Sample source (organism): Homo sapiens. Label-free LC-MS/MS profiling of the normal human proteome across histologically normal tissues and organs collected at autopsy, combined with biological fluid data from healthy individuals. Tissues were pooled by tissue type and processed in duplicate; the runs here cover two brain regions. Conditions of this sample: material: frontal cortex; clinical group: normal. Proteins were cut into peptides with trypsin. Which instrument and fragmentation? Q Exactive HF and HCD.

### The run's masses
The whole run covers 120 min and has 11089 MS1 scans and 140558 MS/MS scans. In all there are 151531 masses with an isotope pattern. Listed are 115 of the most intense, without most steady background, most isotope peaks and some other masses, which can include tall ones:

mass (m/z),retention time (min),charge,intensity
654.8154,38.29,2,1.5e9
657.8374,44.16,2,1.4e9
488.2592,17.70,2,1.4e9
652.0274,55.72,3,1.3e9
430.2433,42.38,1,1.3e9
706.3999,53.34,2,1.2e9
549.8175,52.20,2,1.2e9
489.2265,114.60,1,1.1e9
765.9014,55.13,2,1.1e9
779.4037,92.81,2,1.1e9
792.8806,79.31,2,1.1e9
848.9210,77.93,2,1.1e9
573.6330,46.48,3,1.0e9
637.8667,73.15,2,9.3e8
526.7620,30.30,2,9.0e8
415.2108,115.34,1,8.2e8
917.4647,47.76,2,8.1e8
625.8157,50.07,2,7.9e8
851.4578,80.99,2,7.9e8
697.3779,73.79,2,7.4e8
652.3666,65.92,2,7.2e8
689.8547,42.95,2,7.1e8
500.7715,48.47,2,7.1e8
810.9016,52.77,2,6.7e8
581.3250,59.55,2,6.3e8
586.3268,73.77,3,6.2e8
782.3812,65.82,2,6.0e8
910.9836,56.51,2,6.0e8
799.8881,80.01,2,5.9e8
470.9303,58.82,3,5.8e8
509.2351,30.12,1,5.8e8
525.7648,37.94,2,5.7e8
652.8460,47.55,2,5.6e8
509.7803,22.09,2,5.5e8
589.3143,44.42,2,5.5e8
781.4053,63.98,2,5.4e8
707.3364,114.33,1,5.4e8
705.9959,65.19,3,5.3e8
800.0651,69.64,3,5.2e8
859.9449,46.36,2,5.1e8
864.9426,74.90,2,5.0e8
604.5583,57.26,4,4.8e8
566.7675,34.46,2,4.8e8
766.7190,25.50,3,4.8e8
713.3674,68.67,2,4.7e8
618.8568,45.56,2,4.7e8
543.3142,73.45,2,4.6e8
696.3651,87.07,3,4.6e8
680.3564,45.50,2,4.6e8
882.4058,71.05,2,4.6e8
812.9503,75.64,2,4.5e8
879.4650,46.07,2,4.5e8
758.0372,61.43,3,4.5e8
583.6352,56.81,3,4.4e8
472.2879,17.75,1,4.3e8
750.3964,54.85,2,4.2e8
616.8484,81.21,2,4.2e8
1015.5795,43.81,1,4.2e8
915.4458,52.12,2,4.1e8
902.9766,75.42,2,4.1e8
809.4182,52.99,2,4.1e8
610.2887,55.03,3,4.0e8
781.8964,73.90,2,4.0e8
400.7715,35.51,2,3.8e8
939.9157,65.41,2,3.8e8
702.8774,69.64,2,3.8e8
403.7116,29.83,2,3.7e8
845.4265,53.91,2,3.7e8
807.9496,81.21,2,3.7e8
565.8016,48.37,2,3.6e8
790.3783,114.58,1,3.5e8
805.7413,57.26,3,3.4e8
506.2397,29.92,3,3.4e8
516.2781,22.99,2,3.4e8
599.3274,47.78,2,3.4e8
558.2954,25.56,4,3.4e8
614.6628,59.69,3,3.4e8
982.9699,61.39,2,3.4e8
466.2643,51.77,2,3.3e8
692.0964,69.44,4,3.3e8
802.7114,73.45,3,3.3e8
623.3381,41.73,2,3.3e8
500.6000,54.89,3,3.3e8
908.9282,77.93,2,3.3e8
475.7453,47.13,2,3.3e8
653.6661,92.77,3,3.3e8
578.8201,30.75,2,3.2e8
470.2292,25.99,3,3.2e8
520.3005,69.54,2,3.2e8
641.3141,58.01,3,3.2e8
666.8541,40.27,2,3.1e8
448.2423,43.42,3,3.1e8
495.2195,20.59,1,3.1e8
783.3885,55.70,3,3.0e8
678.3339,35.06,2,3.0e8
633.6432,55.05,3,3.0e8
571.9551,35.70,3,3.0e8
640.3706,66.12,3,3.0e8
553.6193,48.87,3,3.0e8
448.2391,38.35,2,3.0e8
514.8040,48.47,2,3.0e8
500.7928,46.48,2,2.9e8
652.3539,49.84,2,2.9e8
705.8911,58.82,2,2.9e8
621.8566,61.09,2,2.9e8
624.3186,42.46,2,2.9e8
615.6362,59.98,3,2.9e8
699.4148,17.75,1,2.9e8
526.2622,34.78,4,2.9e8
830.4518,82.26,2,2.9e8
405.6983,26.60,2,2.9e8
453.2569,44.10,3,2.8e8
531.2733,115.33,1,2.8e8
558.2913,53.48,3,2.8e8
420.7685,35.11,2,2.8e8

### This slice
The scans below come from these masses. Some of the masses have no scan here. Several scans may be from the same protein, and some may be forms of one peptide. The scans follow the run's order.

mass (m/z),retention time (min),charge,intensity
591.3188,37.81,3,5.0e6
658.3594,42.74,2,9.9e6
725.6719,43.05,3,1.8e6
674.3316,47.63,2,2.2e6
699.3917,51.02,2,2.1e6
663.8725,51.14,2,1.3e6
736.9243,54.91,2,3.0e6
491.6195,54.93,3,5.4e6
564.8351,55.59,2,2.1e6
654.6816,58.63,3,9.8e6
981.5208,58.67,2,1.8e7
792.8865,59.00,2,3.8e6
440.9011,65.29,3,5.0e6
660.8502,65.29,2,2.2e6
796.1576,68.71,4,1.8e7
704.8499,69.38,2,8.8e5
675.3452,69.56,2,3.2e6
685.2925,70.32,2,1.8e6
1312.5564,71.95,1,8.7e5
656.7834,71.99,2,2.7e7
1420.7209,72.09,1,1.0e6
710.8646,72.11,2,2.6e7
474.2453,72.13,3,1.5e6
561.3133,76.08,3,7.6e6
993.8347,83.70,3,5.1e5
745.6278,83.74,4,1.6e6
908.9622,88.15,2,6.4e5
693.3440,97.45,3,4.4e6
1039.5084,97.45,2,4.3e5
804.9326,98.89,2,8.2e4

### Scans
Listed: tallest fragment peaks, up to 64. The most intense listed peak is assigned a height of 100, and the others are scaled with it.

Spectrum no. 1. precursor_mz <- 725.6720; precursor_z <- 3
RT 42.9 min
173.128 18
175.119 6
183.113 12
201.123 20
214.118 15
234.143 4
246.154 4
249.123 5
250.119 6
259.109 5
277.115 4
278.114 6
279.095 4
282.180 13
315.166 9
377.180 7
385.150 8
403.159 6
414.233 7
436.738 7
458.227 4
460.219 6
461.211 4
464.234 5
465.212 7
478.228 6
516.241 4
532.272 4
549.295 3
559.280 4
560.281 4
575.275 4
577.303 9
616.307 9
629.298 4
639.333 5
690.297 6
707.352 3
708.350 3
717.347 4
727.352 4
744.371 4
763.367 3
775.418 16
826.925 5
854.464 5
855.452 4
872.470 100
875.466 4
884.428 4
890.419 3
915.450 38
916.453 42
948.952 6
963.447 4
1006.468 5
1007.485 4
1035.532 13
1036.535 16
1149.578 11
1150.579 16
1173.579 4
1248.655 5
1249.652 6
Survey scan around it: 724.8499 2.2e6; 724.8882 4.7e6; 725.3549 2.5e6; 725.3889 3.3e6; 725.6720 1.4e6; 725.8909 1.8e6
Ion assignments: 175.119 [y1 +R]; 246.154 [y2 +A]; 575.275 [y5 +EAE]; 690.297 [y6 +D]; 890.419 [y8 +TV]; 727.352 [y12 2+]; 826.925 [y14 2+ +AK]; 884.428 [y15 2+ +D]; 948.952 [y16 2+ +E]; 1006.468 [y17 2+ +D]; 279.095 [b2 +YD]
Match: YDEDAKRPYFTVDEAEAR
Est. probability: 90%
Source protein: Nectin-1 (NECTIN1, Q15223)

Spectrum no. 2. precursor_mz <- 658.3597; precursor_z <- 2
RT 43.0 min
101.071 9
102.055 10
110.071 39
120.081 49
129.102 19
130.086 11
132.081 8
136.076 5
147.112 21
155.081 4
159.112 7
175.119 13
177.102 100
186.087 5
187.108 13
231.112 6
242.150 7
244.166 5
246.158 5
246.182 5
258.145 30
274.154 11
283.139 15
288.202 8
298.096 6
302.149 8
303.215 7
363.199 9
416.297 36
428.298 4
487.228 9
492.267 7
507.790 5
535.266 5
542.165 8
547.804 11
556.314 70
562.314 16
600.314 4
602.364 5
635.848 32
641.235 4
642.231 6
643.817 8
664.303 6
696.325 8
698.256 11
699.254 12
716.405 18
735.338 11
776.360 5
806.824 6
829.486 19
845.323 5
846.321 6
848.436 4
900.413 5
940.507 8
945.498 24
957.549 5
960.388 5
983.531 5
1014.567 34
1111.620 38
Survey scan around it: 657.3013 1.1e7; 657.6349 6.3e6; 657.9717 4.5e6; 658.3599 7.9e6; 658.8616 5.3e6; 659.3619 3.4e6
Ion assignments: no ion series assigned
Match: no confident match

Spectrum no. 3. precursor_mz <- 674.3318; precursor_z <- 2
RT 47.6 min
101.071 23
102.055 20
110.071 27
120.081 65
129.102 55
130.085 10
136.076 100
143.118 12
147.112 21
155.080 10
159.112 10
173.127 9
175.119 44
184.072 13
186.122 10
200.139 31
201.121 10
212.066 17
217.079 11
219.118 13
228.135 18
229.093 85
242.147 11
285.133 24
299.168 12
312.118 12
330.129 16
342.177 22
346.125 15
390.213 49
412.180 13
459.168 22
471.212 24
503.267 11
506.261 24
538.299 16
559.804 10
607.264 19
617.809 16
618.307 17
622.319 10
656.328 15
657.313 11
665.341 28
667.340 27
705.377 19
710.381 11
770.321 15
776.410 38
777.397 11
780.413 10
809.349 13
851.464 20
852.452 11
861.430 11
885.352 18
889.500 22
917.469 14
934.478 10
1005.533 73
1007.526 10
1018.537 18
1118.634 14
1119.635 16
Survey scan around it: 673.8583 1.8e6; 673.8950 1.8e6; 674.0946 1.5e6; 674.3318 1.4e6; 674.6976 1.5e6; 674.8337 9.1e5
Ion assignments: 175.119 [y1 +R]; 705.377 [y5]; 776.410 [y6 +A]; 889.500 [y7 +L]; 1018.537 [y8 +E]; 617.809 [y10 2+ +SE]; 330.129 [b3 +(ac)-ASE]; 459.168 [b4 +E]; 312.118 [b3-H2O]; 102.055 [E immonium]; 618.307 [y10 2+ 13C]
Match: (ac)-ASEELAC(cam)KLER
Est. probability: 90%
Source protein: EF-hand domain-containing protein D1 (EFHD1, Q9BUP0)

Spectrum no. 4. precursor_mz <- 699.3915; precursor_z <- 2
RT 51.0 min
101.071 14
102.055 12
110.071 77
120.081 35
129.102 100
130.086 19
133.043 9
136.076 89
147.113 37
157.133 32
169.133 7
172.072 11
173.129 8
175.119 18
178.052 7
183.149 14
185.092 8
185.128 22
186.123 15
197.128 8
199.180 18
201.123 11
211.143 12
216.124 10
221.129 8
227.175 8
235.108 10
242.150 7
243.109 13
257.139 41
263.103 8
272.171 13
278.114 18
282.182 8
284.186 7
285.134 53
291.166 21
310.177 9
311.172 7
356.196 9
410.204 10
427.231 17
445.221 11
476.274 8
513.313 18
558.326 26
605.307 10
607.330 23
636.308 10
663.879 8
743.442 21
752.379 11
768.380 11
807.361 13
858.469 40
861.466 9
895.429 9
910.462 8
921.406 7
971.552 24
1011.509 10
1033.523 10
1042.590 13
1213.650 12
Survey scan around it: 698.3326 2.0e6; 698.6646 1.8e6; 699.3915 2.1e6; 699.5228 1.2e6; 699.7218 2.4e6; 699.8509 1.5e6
Ion assignments: 147.113 [y1 +K]; 291.166 [y3 +GS]; 558.326 [y6 +GPI]; 743.442 [y8 +GK]; 858.469 [y9 +D]; 971.552 [y10 +I]; 1042.590 [y11 +A]; 1213.650 [y13 +GN]; 607.330 [y13 2+]; 663.879 [y14 2+ +L]; 185.128 [b2 +AL]; 242.150 [b3 +G]; 356.196 [b4 +N]; 427.231 [b5 +A]; 129.102 [y1-H2O]; 130.086 [y1-NH3]; 410.204 [b5-NH3]; 157.133 [a2]; 243.109 [GNA internal]
Match: ALGNAIDGKGPIGSK
Est. probability: 99%
Source protein: ATP synthase F(1) complex subunit alpha, mitochondrial (ATP5F1A, P25705)

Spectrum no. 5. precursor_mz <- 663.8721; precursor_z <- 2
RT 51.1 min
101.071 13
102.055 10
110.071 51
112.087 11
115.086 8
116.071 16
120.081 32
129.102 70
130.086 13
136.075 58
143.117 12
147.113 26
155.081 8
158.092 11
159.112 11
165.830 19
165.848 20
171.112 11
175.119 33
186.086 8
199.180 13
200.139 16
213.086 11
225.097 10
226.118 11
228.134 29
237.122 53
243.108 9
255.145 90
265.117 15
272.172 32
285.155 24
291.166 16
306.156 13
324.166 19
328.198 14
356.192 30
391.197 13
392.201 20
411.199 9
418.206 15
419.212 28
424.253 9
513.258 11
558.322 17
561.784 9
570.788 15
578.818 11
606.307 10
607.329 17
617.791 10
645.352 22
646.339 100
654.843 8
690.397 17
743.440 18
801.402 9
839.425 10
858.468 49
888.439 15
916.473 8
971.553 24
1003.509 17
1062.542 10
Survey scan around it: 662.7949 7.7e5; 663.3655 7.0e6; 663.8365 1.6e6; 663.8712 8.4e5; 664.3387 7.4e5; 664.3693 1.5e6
Relative to scan 4, the neutral mass is about 71.04 Da lighter. Shared peaks include that scan's y1, y3, y6, y8, y9, y10 and y13 2+. Moved by the same mass: that scan's b3 to 171.112 (b2 here), b4 to 285.155 (b3 here), b5 to 356.192 (b4 here).
Ion assignments: 147.113 [y1 +K]; 291.166 [y3 +GS]; 558.322 [y6 +GPI]; 743.440 [y8 +GK]; 858.468 [y9 +D]; 971.553 [y10 +I]; 578.818 [y12 2+ +NA]; 607.329 [y13 2+ +G]; 171.112 [b2 +LG]; 285.155 [b3 +N]; 356.192 [b4 +A]; 129.102 [y1-H2O]; 130.086 [y1-NH3]; 143.117 [a2]; 328.198 [a4]
Match: LGNAIDGKGPIGSK
Est. probability: 99%
Source protein: ATP synthase F(1) complex subunit alpha, mitochondrial (ATP5F1A, P25705)

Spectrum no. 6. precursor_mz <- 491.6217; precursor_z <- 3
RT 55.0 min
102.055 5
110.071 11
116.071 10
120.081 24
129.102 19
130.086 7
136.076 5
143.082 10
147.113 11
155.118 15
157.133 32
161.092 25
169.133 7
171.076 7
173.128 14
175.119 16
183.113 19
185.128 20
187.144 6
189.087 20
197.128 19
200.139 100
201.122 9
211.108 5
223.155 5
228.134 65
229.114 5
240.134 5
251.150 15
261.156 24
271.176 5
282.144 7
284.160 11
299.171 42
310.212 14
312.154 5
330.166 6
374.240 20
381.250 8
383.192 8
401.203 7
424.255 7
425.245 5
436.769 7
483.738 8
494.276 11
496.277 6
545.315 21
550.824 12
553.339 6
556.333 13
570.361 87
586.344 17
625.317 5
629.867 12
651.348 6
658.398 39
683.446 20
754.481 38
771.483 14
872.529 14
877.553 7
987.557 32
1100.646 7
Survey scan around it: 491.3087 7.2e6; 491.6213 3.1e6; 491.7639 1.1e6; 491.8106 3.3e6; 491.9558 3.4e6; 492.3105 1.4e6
Ion assignments: 175.119 [y1 +R]; 545.315 [y4 +NQK]; 658.398 [y5 +I]; 771.483 [y6 +I]; 872.529 [y7 +T]; 436.769 [y7 2+]; 987.557 [y8 +D]; 1100.646 [y9 +I]; 550.824 [y9 2+]; 586.344 [y10 2+ +A]; 189.087 [b2 +TS]; 171.076 [b2-H2O]; 284.160 [b3-H2O]; 161.092 [a2]; 312.154 [IDT-H2O internal]; 330.166 [IDT internal]; 401.203 [AIDT internal]
Match: TSIAIDTIINQKR
Est. probability: 99%
Source protein: ATP synthase F(1) complex subunit alpha, mitochondrial (ATP5F1A, P25705)

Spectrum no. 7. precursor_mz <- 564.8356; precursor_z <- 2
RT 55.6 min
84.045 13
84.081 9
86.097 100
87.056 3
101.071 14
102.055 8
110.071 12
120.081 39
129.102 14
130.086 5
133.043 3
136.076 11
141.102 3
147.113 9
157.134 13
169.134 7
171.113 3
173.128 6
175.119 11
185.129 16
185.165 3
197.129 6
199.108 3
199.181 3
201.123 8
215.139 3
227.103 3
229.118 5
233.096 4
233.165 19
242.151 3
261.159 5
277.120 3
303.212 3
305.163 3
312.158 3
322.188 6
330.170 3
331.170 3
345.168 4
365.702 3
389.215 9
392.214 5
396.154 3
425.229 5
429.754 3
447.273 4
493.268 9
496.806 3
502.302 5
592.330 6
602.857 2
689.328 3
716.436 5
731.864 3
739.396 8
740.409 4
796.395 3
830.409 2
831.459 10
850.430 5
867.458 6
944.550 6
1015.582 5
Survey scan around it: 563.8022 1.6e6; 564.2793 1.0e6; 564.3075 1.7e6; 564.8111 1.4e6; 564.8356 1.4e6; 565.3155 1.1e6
Ion assignments: 147.113 [y1 +K]; 389.215 [y3 +NQ]; 502.302 [y4 +I]; 716.436 [y6 +TI]; 831.459 [y7 +D]; 944.550 [y8 +I]; 1015.582 [y9 +A]; 185.129 [b2 +IA]; 129.102 [y1-H2O]; 130.086 [y1-NH3]; 157.134 [a2]; 312.158 [IDT-H2O internal]; 330.170 [IDT internal]; 84.045 [Q-NH3 immonium]; 84.081 [K-NH3 immonium]; 86.097 [L/I immonium]; 87.056 [N immonium]; 101.071 [Q immonium]
Match: IAIDTIINQK
Est. probability: 99%
Source protein: ATP synthase F(1) complex subunit alpha, mitochondrial (ATP5F1A, P25705)

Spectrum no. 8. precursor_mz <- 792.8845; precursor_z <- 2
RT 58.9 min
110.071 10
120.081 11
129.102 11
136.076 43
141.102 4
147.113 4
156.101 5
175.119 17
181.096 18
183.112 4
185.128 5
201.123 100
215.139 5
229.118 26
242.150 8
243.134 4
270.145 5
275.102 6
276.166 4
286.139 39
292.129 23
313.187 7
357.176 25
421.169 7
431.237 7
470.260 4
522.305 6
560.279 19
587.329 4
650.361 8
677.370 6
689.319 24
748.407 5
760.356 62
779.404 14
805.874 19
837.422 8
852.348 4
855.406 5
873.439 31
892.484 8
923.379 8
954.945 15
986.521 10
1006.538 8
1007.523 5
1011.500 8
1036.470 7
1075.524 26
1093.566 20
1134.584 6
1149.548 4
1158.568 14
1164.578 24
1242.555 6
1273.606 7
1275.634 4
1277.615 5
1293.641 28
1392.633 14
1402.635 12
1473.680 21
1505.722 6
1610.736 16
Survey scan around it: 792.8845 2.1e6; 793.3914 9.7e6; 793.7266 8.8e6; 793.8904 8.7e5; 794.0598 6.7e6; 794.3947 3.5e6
Ion assignments: 175.119 [y1 +R]; 276.166 [y2 +T]; 522.305 [y4 +FV]; 650.361 [y5 +Q]; 779.404 [y6 +E]; 892.484 [y7 +L]; 1006.538 [y8 +N]; 1093.566 [y9 +S]; 1293.641 [y11 +EA]; 292.129 [b2 +YQ]; 421.169 [b3 +E]; 1275.634 [y11-H2O]; 275.102 [b2-NH3]; 1392.633 [b12-H2O]; 357.176 [NLE internal]; 120.081 [F immonium]; 136.076 [Y immonium]
Match: YQEASNLEQFVTR
Est. probability: 99%
Source protein: N-terminal EF-hand calcium-binding protein 1 (NECAB1, Q8N987)

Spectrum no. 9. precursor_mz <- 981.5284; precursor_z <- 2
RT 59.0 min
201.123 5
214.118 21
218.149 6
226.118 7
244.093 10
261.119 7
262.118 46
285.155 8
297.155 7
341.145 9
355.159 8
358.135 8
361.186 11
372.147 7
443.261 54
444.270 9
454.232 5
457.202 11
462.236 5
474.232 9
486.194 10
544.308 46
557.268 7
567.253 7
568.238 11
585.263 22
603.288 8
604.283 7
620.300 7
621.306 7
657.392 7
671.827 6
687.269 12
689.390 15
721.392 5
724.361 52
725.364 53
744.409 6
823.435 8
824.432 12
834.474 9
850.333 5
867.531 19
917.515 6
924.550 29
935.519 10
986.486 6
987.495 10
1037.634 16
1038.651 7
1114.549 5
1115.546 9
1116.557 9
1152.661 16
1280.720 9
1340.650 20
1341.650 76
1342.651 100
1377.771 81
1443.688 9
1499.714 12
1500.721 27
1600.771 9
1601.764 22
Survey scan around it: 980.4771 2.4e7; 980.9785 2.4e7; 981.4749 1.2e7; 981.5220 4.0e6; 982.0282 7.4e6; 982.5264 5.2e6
Ion assignments: 218.149 [y2 +AK]; 443.261 [y4 +PQ]; 544.308 [y5 +T]; 657.392 [y6 +I]; 867.531 [y8 +PL]; 924.550 [y9 +G]; 1037.634 [y10 +L]; 1152.661 [y11 +D]; 1280.720 [y13 +GA]; 1377.771 [y14 +P]; 689.390 [y14 2+]; 214.118 [b2 +VN]; 285.155 [b3 +A]; 457.202 [b5 +GD]; 585.263 [b6 +Q]; 201.123 [y2-NH3]; 744.409 [y15-H2O 2+]; 567.253 [b6-H2O]; 568.238 [b6-NH3]; 557.268 [a6]; 226.118 [PGA internal]; 244.093 [AGD internal]; 297.155 [PQA internal]; 341.145 [DQP internal]; 358.135 [NAGD internal]; 454.232 [PGADL internal]
Match: VNAGDQPGADLGPLITPQAK
Est. probability: 90%
Source protein: Methylmalonate-semialdehyde/malonate-semialdehyde dehydrogenase [acylating], mitochondrial (ALDH6A1, Q02252)
Probably mixed in: FNVTGTPEQYVPYSTTR (2+, m/z 980.48): 262.118 [b2]; 361.186 [b3]; 462.236 [b4]; 620.300 [b6]; 724.361 [y6]; 823.435 [y7]; 986.486 [y8]; 1114.549 [y9]; 1340.650 [y11]

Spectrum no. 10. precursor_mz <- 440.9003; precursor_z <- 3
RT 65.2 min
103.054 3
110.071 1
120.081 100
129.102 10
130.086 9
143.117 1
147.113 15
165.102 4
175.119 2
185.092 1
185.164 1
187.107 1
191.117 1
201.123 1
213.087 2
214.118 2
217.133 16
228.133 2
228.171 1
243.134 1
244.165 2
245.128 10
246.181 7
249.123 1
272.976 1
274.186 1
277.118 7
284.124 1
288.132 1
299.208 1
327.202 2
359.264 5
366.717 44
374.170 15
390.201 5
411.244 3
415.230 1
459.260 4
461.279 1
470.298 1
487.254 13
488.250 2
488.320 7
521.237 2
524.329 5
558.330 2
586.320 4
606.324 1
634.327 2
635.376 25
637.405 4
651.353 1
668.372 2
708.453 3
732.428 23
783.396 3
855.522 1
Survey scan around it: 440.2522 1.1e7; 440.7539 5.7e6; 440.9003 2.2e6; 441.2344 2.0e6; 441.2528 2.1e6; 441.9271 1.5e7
Ion assignments: 175.119 [y1 +R]; 274.186 [y2 +V]; 411.244 [y3 +H]; 524.329 [y4 +L]; 637.405 [y5 +I]; 708.453 [y6 +A]; 855.522 [y7 +F]; 110.071 [H immonium]; 120.081 [F immonium]
Match: FC(cam)GTFAILHVR
Est. probability: 99%
Source protein: Glucose 1,6-bisphosphate synthase (PGM2L1, Q6PCE3)
Probably mixed in: FPFELVK (2+, m/z 440.25): 147.113 [y1]; 245.128 [b2]; 246.181 [y2]; 359.264 [y3]; 521.237 [b4]; 635.376 [y5]; 732.428 [y6]

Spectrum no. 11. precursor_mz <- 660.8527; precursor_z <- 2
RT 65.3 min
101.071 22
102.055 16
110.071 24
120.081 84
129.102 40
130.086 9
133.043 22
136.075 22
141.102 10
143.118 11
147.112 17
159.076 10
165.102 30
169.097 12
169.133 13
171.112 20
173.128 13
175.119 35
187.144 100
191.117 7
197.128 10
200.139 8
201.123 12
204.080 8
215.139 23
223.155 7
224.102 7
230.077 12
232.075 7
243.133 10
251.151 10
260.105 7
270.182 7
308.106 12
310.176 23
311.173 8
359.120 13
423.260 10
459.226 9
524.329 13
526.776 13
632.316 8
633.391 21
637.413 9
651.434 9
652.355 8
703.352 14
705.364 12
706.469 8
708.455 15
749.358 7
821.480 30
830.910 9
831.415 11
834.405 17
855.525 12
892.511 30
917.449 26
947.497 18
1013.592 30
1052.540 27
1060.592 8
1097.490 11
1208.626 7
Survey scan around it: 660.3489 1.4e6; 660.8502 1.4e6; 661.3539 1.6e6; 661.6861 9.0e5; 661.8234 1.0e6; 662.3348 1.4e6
Same neutral mass as scan 10, at another charge and at about the same time. Shared peaks include scan 10's y1, y4, y5, y6 and y7.
Ion assignments: 175.119 [y1 +R]; 524.329 [y4 +LHV]; 637.413 [y5 +I]; 708.455 [y6 +A]; 855.525 [y7 +F]; 1013.592 [y9 +GT]; 308.106 [b2 +FC(cam)]; 110.071 [H immonium]; 120.081 [F immonium]; 133.043 [C(cam) immonium]
Match: FC(cam)GTFAILHVR
Est. probability: 90%
Source protein: Glucose 1,6-bisphosphate synthase (PGM2L1, Q6PCE3)

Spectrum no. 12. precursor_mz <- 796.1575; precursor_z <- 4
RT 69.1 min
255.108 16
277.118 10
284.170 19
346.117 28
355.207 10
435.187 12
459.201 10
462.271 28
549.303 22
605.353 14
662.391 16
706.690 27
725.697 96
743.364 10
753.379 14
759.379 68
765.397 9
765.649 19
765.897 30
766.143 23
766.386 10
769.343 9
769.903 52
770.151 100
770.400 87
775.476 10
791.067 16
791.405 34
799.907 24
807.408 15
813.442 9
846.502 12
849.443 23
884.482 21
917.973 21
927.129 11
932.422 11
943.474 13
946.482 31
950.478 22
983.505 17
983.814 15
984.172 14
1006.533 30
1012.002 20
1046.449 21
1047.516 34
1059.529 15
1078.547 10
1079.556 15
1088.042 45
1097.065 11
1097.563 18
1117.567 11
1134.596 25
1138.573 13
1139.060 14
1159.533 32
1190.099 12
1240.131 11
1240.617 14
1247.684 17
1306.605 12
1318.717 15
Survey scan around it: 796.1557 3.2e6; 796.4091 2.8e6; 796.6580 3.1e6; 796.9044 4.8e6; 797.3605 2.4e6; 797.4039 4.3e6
Ion assignments: no ion series assigned
Match: unassigned

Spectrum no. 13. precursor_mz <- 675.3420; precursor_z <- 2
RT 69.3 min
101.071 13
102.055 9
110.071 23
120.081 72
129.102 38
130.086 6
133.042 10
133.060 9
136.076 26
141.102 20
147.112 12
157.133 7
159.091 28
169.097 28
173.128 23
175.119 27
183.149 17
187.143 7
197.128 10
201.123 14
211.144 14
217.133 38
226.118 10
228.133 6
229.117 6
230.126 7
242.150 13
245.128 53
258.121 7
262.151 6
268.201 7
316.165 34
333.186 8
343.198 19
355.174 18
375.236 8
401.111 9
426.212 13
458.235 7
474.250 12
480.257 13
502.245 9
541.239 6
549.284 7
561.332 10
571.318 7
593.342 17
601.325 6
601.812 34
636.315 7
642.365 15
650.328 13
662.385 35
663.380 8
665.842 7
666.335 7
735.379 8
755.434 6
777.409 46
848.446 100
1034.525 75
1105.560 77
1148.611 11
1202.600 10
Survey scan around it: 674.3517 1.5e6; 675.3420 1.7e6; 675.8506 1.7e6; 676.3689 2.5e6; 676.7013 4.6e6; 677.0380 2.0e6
Ion assignments: 175.119 [y1 +R]; 262.151 [y2 +S]; 375.236 [y3 +L]; 561.332 [y5 +SV]; 662.385 [y6 +T]; 777.409 [y7 +D]; 848.446 [y8 +A]; 1034.525 [y9 +W]; 1105.560 [y10 +A]; 601.812 [y11 2+ +P]; 245.128 [b2 +FP]; 316.165 [b3 +A]; 502.245 [b4 +W]; 217.133 [a2]; 474.250 [a4]; 666.335 [parent-H2O 2+]; 141.102 [PA-CO internal]; 169.097 [PA internal]; 173.128 [LS-CO internal]; 201.123 [LS internal]; 230.126 [AW-CO internal]; 258.121 [AW internal]; 355.174 [PAW internal]; 426.212 [PAWA internal]; 541.239 [PAWAD internal]; 120.081 [F immonium]; 159.091 [W immonium]
Match: FPAWADTSVLSR
Est. probability: 99%
Source protein: Methylmalonate-semialdehyde/malonate-semialdehyde dehydrogenase [acylating], mitochondrial (ALDH6A1, Q02252)

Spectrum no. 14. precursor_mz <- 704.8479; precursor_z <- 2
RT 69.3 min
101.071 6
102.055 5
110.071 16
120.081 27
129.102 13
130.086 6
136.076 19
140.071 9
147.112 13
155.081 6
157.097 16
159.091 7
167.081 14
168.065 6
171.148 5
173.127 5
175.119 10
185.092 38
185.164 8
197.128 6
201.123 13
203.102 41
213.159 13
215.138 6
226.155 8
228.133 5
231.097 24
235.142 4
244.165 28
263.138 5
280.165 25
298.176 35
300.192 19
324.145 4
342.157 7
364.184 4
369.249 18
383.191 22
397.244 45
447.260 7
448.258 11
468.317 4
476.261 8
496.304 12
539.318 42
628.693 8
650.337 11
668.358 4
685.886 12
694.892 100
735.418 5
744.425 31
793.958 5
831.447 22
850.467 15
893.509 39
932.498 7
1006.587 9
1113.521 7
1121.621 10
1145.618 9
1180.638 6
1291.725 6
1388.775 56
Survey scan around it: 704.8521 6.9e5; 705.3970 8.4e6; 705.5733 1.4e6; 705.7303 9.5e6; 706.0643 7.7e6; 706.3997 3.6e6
Ion assignments: 147.112 [y1 +K]; 448.258 [y4 +PGF]; 342.157 [b3 +GFH]; 129.102 [y1-H2O]; 130.086 [y1-NH3]; 324.145 [b3-H2O]; 102.055 [E immonium]; 110.071 [H immonium]; 120.081 [F immonium]
Match: GFHFEETLPGFK
Est. probability: 35%
Other possibilities: VIAC(cam)DGGGGALGHPK - 15%
Source protein: Glucose 1,6-bisphosphate synthase (PGM2L1, Q6PCE3), if the peptide is right

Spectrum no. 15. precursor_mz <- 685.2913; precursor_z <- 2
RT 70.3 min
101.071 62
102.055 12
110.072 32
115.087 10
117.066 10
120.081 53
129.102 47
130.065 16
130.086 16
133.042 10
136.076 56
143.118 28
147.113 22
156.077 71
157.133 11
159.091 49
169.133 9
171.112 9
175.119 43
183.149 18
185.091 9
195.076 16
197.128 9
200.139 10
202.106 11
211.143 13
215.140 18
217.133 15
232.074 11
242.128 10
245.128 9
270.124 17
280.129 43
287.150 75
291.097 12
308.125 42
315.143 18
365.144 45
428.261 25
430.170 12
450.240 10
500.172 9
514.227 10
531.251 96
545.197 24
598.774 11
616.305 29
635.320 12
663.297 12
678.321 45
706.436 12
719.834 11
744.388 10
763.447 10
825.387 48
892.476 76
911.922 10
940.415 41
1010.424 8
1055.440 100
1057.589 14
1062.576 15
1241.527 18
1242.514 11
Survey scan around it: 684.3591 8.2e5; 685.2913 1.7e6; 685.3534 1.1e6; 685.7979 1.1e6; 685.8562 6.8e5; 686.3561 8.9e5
Ion assignments: 175.119 [y1 +R]; 531.251 [y5]; 678.321 [y6 +F]; 825.387 [y7 +F]; 940.415 [y8 +D]; 1055.440 [y9 +D]; 1241.527 [y10 +W]; 315.143 [b2 +(cam)-AW]; 430.170 [b3 +D]; 545.197 [b4 +D]; 514.227 [y5-NH3]; 101.071 [a1]; 287.150 [a2]; 217.133 [FP-CO internal]; 245.128 [FP internal]; 120.081 [F immonium]; 159.091 [W immonium]
Match: (cam)-AWDDFFPGSDR
Est. probability: 85%
Source protein: PRA1 family protein 3 (ARL6IP5, O75915)

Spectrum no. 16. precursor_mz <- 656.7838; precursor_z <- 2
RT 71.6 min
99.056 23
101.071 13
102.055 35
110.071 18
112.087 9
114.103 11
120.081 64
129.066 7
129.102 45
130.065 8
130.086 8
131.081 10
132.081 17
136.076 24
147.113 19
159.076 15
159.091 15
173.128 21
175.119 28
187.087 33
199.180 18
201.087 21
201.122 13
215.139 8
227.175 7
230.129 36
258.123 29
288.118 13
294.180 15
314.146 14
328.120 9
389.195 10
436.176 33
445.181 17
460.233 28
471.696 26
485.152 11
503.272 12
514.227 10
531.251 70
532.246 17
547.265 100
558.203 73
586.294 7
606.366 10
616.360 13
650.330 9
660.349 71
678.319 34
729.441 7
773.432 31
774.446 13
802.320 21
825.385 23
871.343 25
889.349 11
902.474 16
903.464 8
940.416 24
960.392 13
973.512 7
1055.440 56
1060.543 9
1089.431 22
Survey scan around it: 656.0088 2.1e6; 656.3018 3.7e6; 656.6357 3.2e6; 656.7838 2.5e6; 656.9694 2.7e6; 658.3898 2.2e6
Relative to scan 15, the neutral mass is about 57.01 Da lighter. The peaks in common include scan 15's y1, y5, y6, y7, y8 and y9. Moved by the same mass: scan 15's b2 to 258.123.
Ion assignments: 175.119 [y1 +R]; 531.251 [y5]; 678.319 [y6 +F]; 825.385 [y7 +F]; 940.416 [y8 +D]; 1055.440 [y9 +D]; 258.123 [b2 +AW]; 514.227 [y5-NH3]; 230.129 [a2]; 112.087 [R-NH3 immonium]; 120.081 [F immonium]; 159.091 [W immonium]
Match: AWDDFFPGSDR
Est. probability: 99%
Source protein: PRA1 family protein 3 (ARL6IP5, O75915)

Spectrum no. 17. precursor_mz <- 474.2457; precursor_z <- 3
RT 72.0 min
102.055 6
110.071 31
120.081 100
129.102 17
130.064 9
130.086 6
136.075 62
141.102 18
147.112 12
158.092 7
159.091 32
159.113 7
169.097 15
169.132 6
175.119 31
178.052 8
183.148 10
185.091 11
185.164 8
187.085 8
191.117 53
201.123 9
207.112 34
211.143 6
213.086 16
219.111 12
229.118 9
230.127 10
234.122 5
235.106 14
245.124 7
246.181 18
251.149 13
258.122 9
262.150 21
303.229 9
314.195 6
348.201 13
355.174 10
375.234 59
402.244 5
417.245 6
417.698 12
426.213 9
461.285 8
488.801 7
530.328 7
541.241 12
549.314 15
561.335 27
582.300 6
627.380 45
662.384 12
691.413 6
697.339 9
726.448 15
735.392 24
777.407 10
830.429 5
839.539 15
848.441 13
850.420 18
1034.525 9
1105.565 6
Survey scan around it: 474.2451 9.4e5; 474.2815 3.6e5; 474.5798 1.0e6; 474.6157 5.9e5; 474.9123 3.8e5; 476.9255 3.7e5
Against scan 13, the neutral mass is about 71.05 Da heavier. Shared peaks include that scan's y2, y3, y5, y6, y7, y8, y9 and y10.
Ion assignments: 175.119 [y1 +R]; 262.150 [y2 +S]; 375.234 [y3 +L]; 561.335 [y5 +SV]; 662.384 [y6 +T]; 777.407 [y7 +D]; 848.441 [y8 +A]; 1034.525 [y9 +W]; 1105.565 [y10 +A]; 219.111 [b2 +AF]; 158.092 [y1-NH3]; 245.124 [y2-NH3]; 830.429 [y8-H2O]; 191.117 [a2]; 355.174 [PAW internal]; 426.213 [PAWA internal]; 541.241 [PAWAD internal]; 120.081 [F immonium]; 159.091 [W immonium]
Match: AFPAWADTSVLSR
Est. probability: 99%
Source protein: Methylmalonate-semialdehyde/malonate-semialdehyde dehydrogenase [acylating], mitochondrial (ALDH6A1, Q02252)

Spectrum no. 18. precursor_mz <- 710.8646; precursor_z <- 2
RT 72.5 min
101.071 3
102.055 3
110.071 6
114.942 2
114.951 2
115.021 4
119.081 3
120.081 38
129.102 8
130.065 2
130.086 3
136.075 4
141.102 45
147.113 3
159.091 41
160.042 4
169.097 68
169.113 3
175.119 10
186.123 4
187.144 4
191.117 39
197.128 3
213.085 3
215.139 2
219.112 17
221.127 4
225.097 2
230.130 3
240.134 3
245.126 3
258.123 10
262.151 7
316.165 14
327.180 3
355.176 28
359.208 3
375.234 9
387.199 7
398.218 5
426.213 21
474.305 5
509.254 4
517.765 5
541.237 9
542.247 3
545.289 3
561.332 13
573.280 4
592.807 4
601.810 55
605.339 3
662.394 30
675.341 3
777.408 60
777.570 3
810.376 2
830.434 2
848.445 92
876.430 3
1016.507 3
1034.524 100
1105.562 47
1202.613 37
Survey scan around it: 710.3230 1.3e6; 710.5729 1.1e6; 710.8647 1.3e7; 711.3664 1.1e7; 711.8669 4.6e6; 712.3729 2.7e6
The same neutral mass as scan 17, at another charge and at about the same time. The peaks in common include that scan's y1, y2, y3, y5, y7, y8, y9 and y10.
Ion assignments: 175.119 [y1 +R]; 262.151 [y2 +S]; 375.234 [y3 +L]; 474.305 [y4 +V]; 561.332 [y5 +S]; 777.408 [y7 +DT]; 848.445 [y8 +A]; 1034.524 [y9 +W]; 517.765 [y9 2+]; 1105.562 [y10 +A]; 1202.613 [y11 +P]; 601.810 [y11 2+]; 675.341 [y12 2+ +F]; 219.112 [b2 +AF]; 316.165 [b3 +P]; 387.199 [b4 +A]; 573.280 [b5 +W]; 245.126 [y2-NH3]; 830.434 [y8-H2O]; 1016.507 [y9-H2O]; 509.254 [y9-NH3 2+]; 592.807 [y11-H2O 2+]; 191.117 [a2]; 359.208 [a4]; 545.289 [a5]; 141.102 [PA-CO internal]; 169.097 [PA internal]; 230.130 [AW-CO internal]; 258.123 [AW internal]; 355.176 [PAW internal]; 426.213 [PAWA internal]; 541.237 [PAWAD internal]; 120.081 [F immonium]; 159.091 [W immonium]
Match: AFPAWADTSVLSR
Est. probability: 99%
Source protein: Methylmalonate-semialdehyde/malonate-semialdehyde dehydrogenase [acylating], mitochondrial (ALDH6A1, Q02252)

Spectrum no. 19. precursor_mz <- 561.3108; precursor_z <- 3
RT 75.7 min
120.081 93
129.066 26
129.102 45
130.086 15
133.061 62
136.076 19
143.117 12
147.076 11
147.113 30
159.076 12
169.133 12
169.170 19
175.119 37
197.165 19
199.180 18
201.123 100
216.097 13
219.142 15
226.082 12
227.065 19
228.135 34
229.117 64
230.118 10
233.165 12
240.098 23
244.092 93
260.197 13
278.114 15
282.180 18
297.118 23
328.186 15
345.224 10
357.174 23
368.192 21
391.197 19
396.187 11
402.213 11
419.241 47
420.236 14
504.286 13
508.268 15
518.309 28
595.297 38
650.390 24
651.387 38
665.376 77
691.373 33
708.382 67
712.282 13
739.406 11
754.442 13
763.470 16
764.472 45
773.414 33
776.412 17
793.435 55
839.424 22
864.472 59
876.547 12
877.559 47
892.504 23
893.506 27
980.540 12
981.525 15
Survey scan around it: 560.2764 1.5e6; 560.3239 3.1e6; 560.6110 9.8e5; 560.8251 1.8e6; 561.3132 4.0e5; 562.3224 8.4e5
Ion assignments: 175.119 [y1 +R]; 345.224 [y3 +LG]; 773.414 [y7]; 159.076 [b1 +(cam)-T]; 216.097 [b2 +G]
Match: (cam)-TGAIVDVPVGEELLGR
Est. probability: 25%
Source protein: ATP synthase F(1) complex subunit alpha, mitochondrial (ATP5F1A, P25705), if the peptide is right

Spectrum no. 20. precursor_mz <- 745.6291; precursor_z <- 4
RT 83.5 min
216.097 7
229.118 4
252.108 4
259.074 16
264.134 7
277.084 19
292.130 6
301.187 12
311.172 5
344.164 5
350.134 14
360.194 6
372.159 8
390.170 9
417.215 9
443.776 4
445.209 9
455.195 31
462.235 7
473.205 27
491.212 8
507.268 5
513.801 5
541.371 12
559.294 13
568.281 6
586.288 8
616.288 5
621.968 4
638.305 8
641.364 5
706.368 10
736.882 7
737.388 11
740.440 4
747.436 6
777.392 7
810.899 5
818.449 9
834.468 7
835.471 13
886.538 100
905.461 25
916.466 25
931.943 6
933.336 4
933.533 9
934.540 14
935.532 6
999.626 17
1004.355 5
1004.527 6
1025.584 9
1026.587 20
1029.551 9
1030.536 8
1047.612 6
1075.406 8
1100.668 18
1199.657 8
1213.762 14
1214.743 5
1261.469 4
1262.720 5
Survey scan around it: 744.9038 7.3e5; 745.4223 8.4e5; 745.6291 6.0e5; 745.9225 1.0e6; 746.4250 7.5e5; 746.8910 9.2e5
Ion assignments: 360.194 [y3 +GQR]; 559.294 [y6 +GAA]; 706.368 [y7 +F]; 777.392 [y8 +A]; 905.461 [y10 +GA]; 1004.527 [y11 +V]; 252.108 [b2 +NH]; 507.268 [b5 +GVV]; 638.305 [b6 +M]; 810.899 [b15 2+]; 931.943 [b17 2+ +NQ]
Match: NHGVVMPDANKENTLNQLVGAAFGAAGQR
Est. probability: 90%
Source protein: Methylmalonate-semialdehyde/malonate-semialdehyde dehydrogenase [acylating], mitochondrial (ALDH6A1, Q02252)

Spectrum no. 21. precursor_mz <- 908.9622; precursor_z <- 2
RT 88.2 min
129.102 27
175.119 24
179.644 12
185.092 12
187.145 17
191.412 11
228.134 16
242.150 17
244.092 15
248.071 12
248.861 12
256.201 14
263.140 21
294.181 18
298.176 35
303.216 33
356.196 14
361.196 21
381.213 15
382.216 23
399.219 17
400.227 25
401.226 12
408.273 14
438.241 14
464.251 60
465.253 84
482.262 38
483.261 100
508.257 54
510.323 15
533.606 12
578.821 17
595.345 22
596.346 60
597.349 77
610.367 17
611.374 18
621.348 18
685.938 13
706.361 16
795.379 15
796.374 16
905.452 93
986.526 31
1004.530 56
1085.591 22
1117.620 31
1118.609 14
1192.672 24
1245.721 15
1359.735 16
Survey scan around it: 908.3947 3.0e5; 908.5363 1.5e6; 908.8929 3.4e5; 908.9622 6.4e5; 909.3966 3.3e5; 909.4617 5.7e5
Compared with scan 20, the neutral mass is about 1162.58 Da lighter. Recurring here: that scan's y7, y10 and y11.
Ion assignments: 175.119 [y1 +R]; 706.361 [y7]; 905.452 [y10 +GAA]; 1004.530 [y11 +V]; 1117.620 [y12 +L]; 1359.735 [y14 +NQ]; 244.092 [b2 +EN]; 796.374 [b7-NH3]
Match: ENTLNQLVGAAFGAAGQR
Est. probability: 55%
Source protein: Methylmalonate-semialdehyde/malonate-semialdehyde dehydrogenase [acylating], mitochondrial (ALDH6A1, Q02252), if the peptide is right

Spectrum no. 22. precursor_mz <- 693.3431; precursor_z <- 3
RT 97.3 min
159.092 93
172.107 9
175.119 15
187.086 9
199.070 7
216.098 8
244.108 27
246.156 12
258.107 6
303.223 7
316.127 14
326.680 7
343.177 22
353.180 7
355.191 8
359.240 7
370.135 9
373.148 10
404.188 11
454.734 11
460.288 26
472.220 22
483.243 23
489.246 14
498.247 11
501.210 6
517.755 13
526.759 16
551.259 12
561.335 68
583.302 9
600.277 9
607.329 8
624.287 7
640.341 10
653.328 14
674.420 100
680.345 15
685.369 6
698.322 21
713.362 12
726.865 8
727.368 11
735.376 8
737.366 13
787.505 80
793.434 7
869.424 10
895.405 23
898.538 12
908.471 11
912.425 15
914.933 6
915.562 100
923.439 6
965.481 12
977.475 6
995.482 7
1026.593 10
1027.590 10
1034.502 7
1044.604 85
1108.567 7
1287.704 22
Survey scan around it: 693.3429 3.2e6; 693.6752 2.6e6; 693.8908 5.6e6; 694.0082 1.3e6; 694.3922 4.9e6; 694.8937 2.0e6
Ion assignments: 175.119 [y1 +R]; 680.345 [y11 2+]; 995.482 [b9]; 498.247 [b9 2+]; 526.759 [b10 2+ +G]; 583.302 [b11 2+ +L]; 908.471 [y15-NH3 2+]; 977.475 [b9-H2O]; 489.246 [b9-H2O 2+]; 1034.502 [b10-H2O]; 517.755 [b10-H2O 2+]
Match: GTSHQAHLYGLEPFTTYR
Est. probability: 90%
Source protein: Usherin (USH2A, O75445)

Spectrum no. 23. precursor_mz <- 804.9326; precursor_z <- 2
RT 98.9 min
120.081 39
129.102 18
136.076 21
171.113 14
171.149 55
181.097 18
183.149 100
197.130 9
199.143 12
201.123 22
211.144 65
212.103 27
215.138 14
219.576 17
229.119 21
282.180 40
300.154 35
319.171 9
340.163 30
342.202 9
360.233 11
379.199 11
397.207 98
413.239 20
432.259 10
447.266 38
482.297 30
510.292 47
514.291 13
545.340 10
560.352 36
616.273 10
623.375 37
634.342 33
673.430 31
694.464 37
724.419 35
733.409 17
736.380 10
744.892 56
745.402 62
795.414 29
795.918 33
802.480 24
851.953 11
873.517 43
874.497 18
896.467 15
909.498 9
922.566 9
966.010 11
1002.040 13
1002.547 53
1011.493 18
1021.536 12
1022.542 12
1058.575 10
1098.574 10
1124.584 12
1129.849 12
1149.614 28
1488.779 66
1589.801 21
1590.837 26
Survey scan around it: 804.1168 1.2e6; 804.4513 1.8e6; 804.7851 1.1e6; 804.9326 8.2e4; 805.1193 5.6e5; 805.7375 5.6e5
Ion assignments: 736.380 [y6]; 1022.542 [y9 +ASK]; 229.119 [b2 +VQ(deam)]; 300.154 [b3 +A]; 413.239 [b4 +L]; 129.102 [y1-H2O]; 201.123 [a2]; 795.918 [parent-H2O 2+]; 120.081 [F immonium]
Match: VQ(deam)ALSSASKFEAELK
Est. probability: 30%
Source protein: EF-hand domain-containing protein D1 (EFHD1, Q9BUP0), if the peptide is right

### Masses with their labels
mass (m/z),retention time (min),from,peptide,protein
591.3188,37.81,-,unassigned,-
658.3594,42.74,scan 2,unassigned,-
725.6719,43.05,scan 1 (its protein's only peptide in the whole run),YDEDAKRPYFTVDEAEAR,NECTIN1 (rests on one peptide)
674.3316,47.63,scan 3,(ac)-ASEELAC(cam)KLER,EFHD1
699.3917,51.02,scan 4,ALGNAIDGKGPIGSK,ATP5F1A
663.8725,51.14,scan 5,LGNAIDGKGPIGSK,ATP5F1A
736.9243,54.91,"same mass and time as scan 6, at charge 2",TSIAIDTIINQKR,ATP5F1A
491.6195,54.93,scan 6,TSIAIDTIINQKR,ATP5F1A
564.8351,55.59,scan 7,IAIDTIINQK,ATP5F1A
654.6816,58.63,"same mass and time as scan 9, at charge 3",VNAGDQPGADLGPLITPQAK,ALDH6A1
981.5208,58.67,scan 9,VNAGDQPGADLGPLITPQAK,ALDH6A1
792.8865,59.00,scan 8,YQEASNLEQFVTR,NECAB1
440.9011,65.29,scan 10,FC(cam)GTFAILHVR,PGM2L1
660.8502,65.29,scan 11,FC(cam)GTFAILHVR,PGM2L1
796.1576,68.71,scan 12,unassigned,-
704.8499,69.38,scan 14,GFHFEETLPGFK (only a guess),"PGM2L1, if the peptide is right"
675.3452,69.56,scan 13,FPAWADTSVLSR,ALDH6A1
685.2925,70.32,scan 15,(cam)-AWDDFFPGSDR,ARL6IP5
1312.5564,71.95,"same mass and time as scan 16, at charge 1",AWDDFFPGSDR,ARL6IP5
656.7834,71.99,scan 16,AWDDFFPGSDR,ARL6IP5
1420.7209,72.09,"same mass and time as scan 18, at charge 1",AFPAWADTSVLSR,ALDH6A1
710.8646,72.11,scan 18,AFPAWADTSVLSR,ALDH6A1
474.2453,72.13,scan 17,AFPAWADTSVLSR,ALDH6A1
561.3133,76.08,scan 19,(cam)-TGAIVDVPVGEELLGR (only a guess),"ATP5F1A, if the peptide is right"
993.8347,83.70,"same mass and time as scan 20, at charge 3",NHGVVMPDANKENTLNQLVGAAFGAAGQR,ALDH6A1
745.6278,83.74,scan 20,NHGVVMPDANKENTLNQLVGAAFGAAGQR,ALDH6A1
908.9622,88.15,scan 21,ENTLNQLVGAAFGAAGQR (uncertain),"ALDH6A1, if the peptide is right"
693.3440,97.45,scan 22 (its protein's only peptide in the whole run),GTSHQAHLYGLEPFTTYR,USH2A (rests on one peptide)
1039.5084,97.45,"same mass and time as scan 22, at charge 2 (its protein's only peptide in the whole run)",GTSHQAHLYGLEPFTTYR,USH2A (rests on one peptide)
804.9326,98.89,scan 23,VQ(deam)ALSSASKFEAELK (only a guess),"EFHD1, if the peptide is right"

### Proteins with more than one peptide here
- Scans 4, 5, 6 and 7: 4 peptides of ATP synthase F(1) complex subunit alpha, mitochondrial (ATP5F1A, P25705). These scans cover residues 153-167 and 219-231 of its 553 residues. Scan 19 may belong here too.
- Scans 9, 13, 17, 18 and 20: 4 peptides of Methylmalonate-semialdehyde/malonate-semialdehyde dehydrogenase [acylating], mitochondrial (ALDH6A1, Q02252). These scans cover residues 89-101, 288-316 and 345-364 of its 535 residues. Scan 21 may belong here too.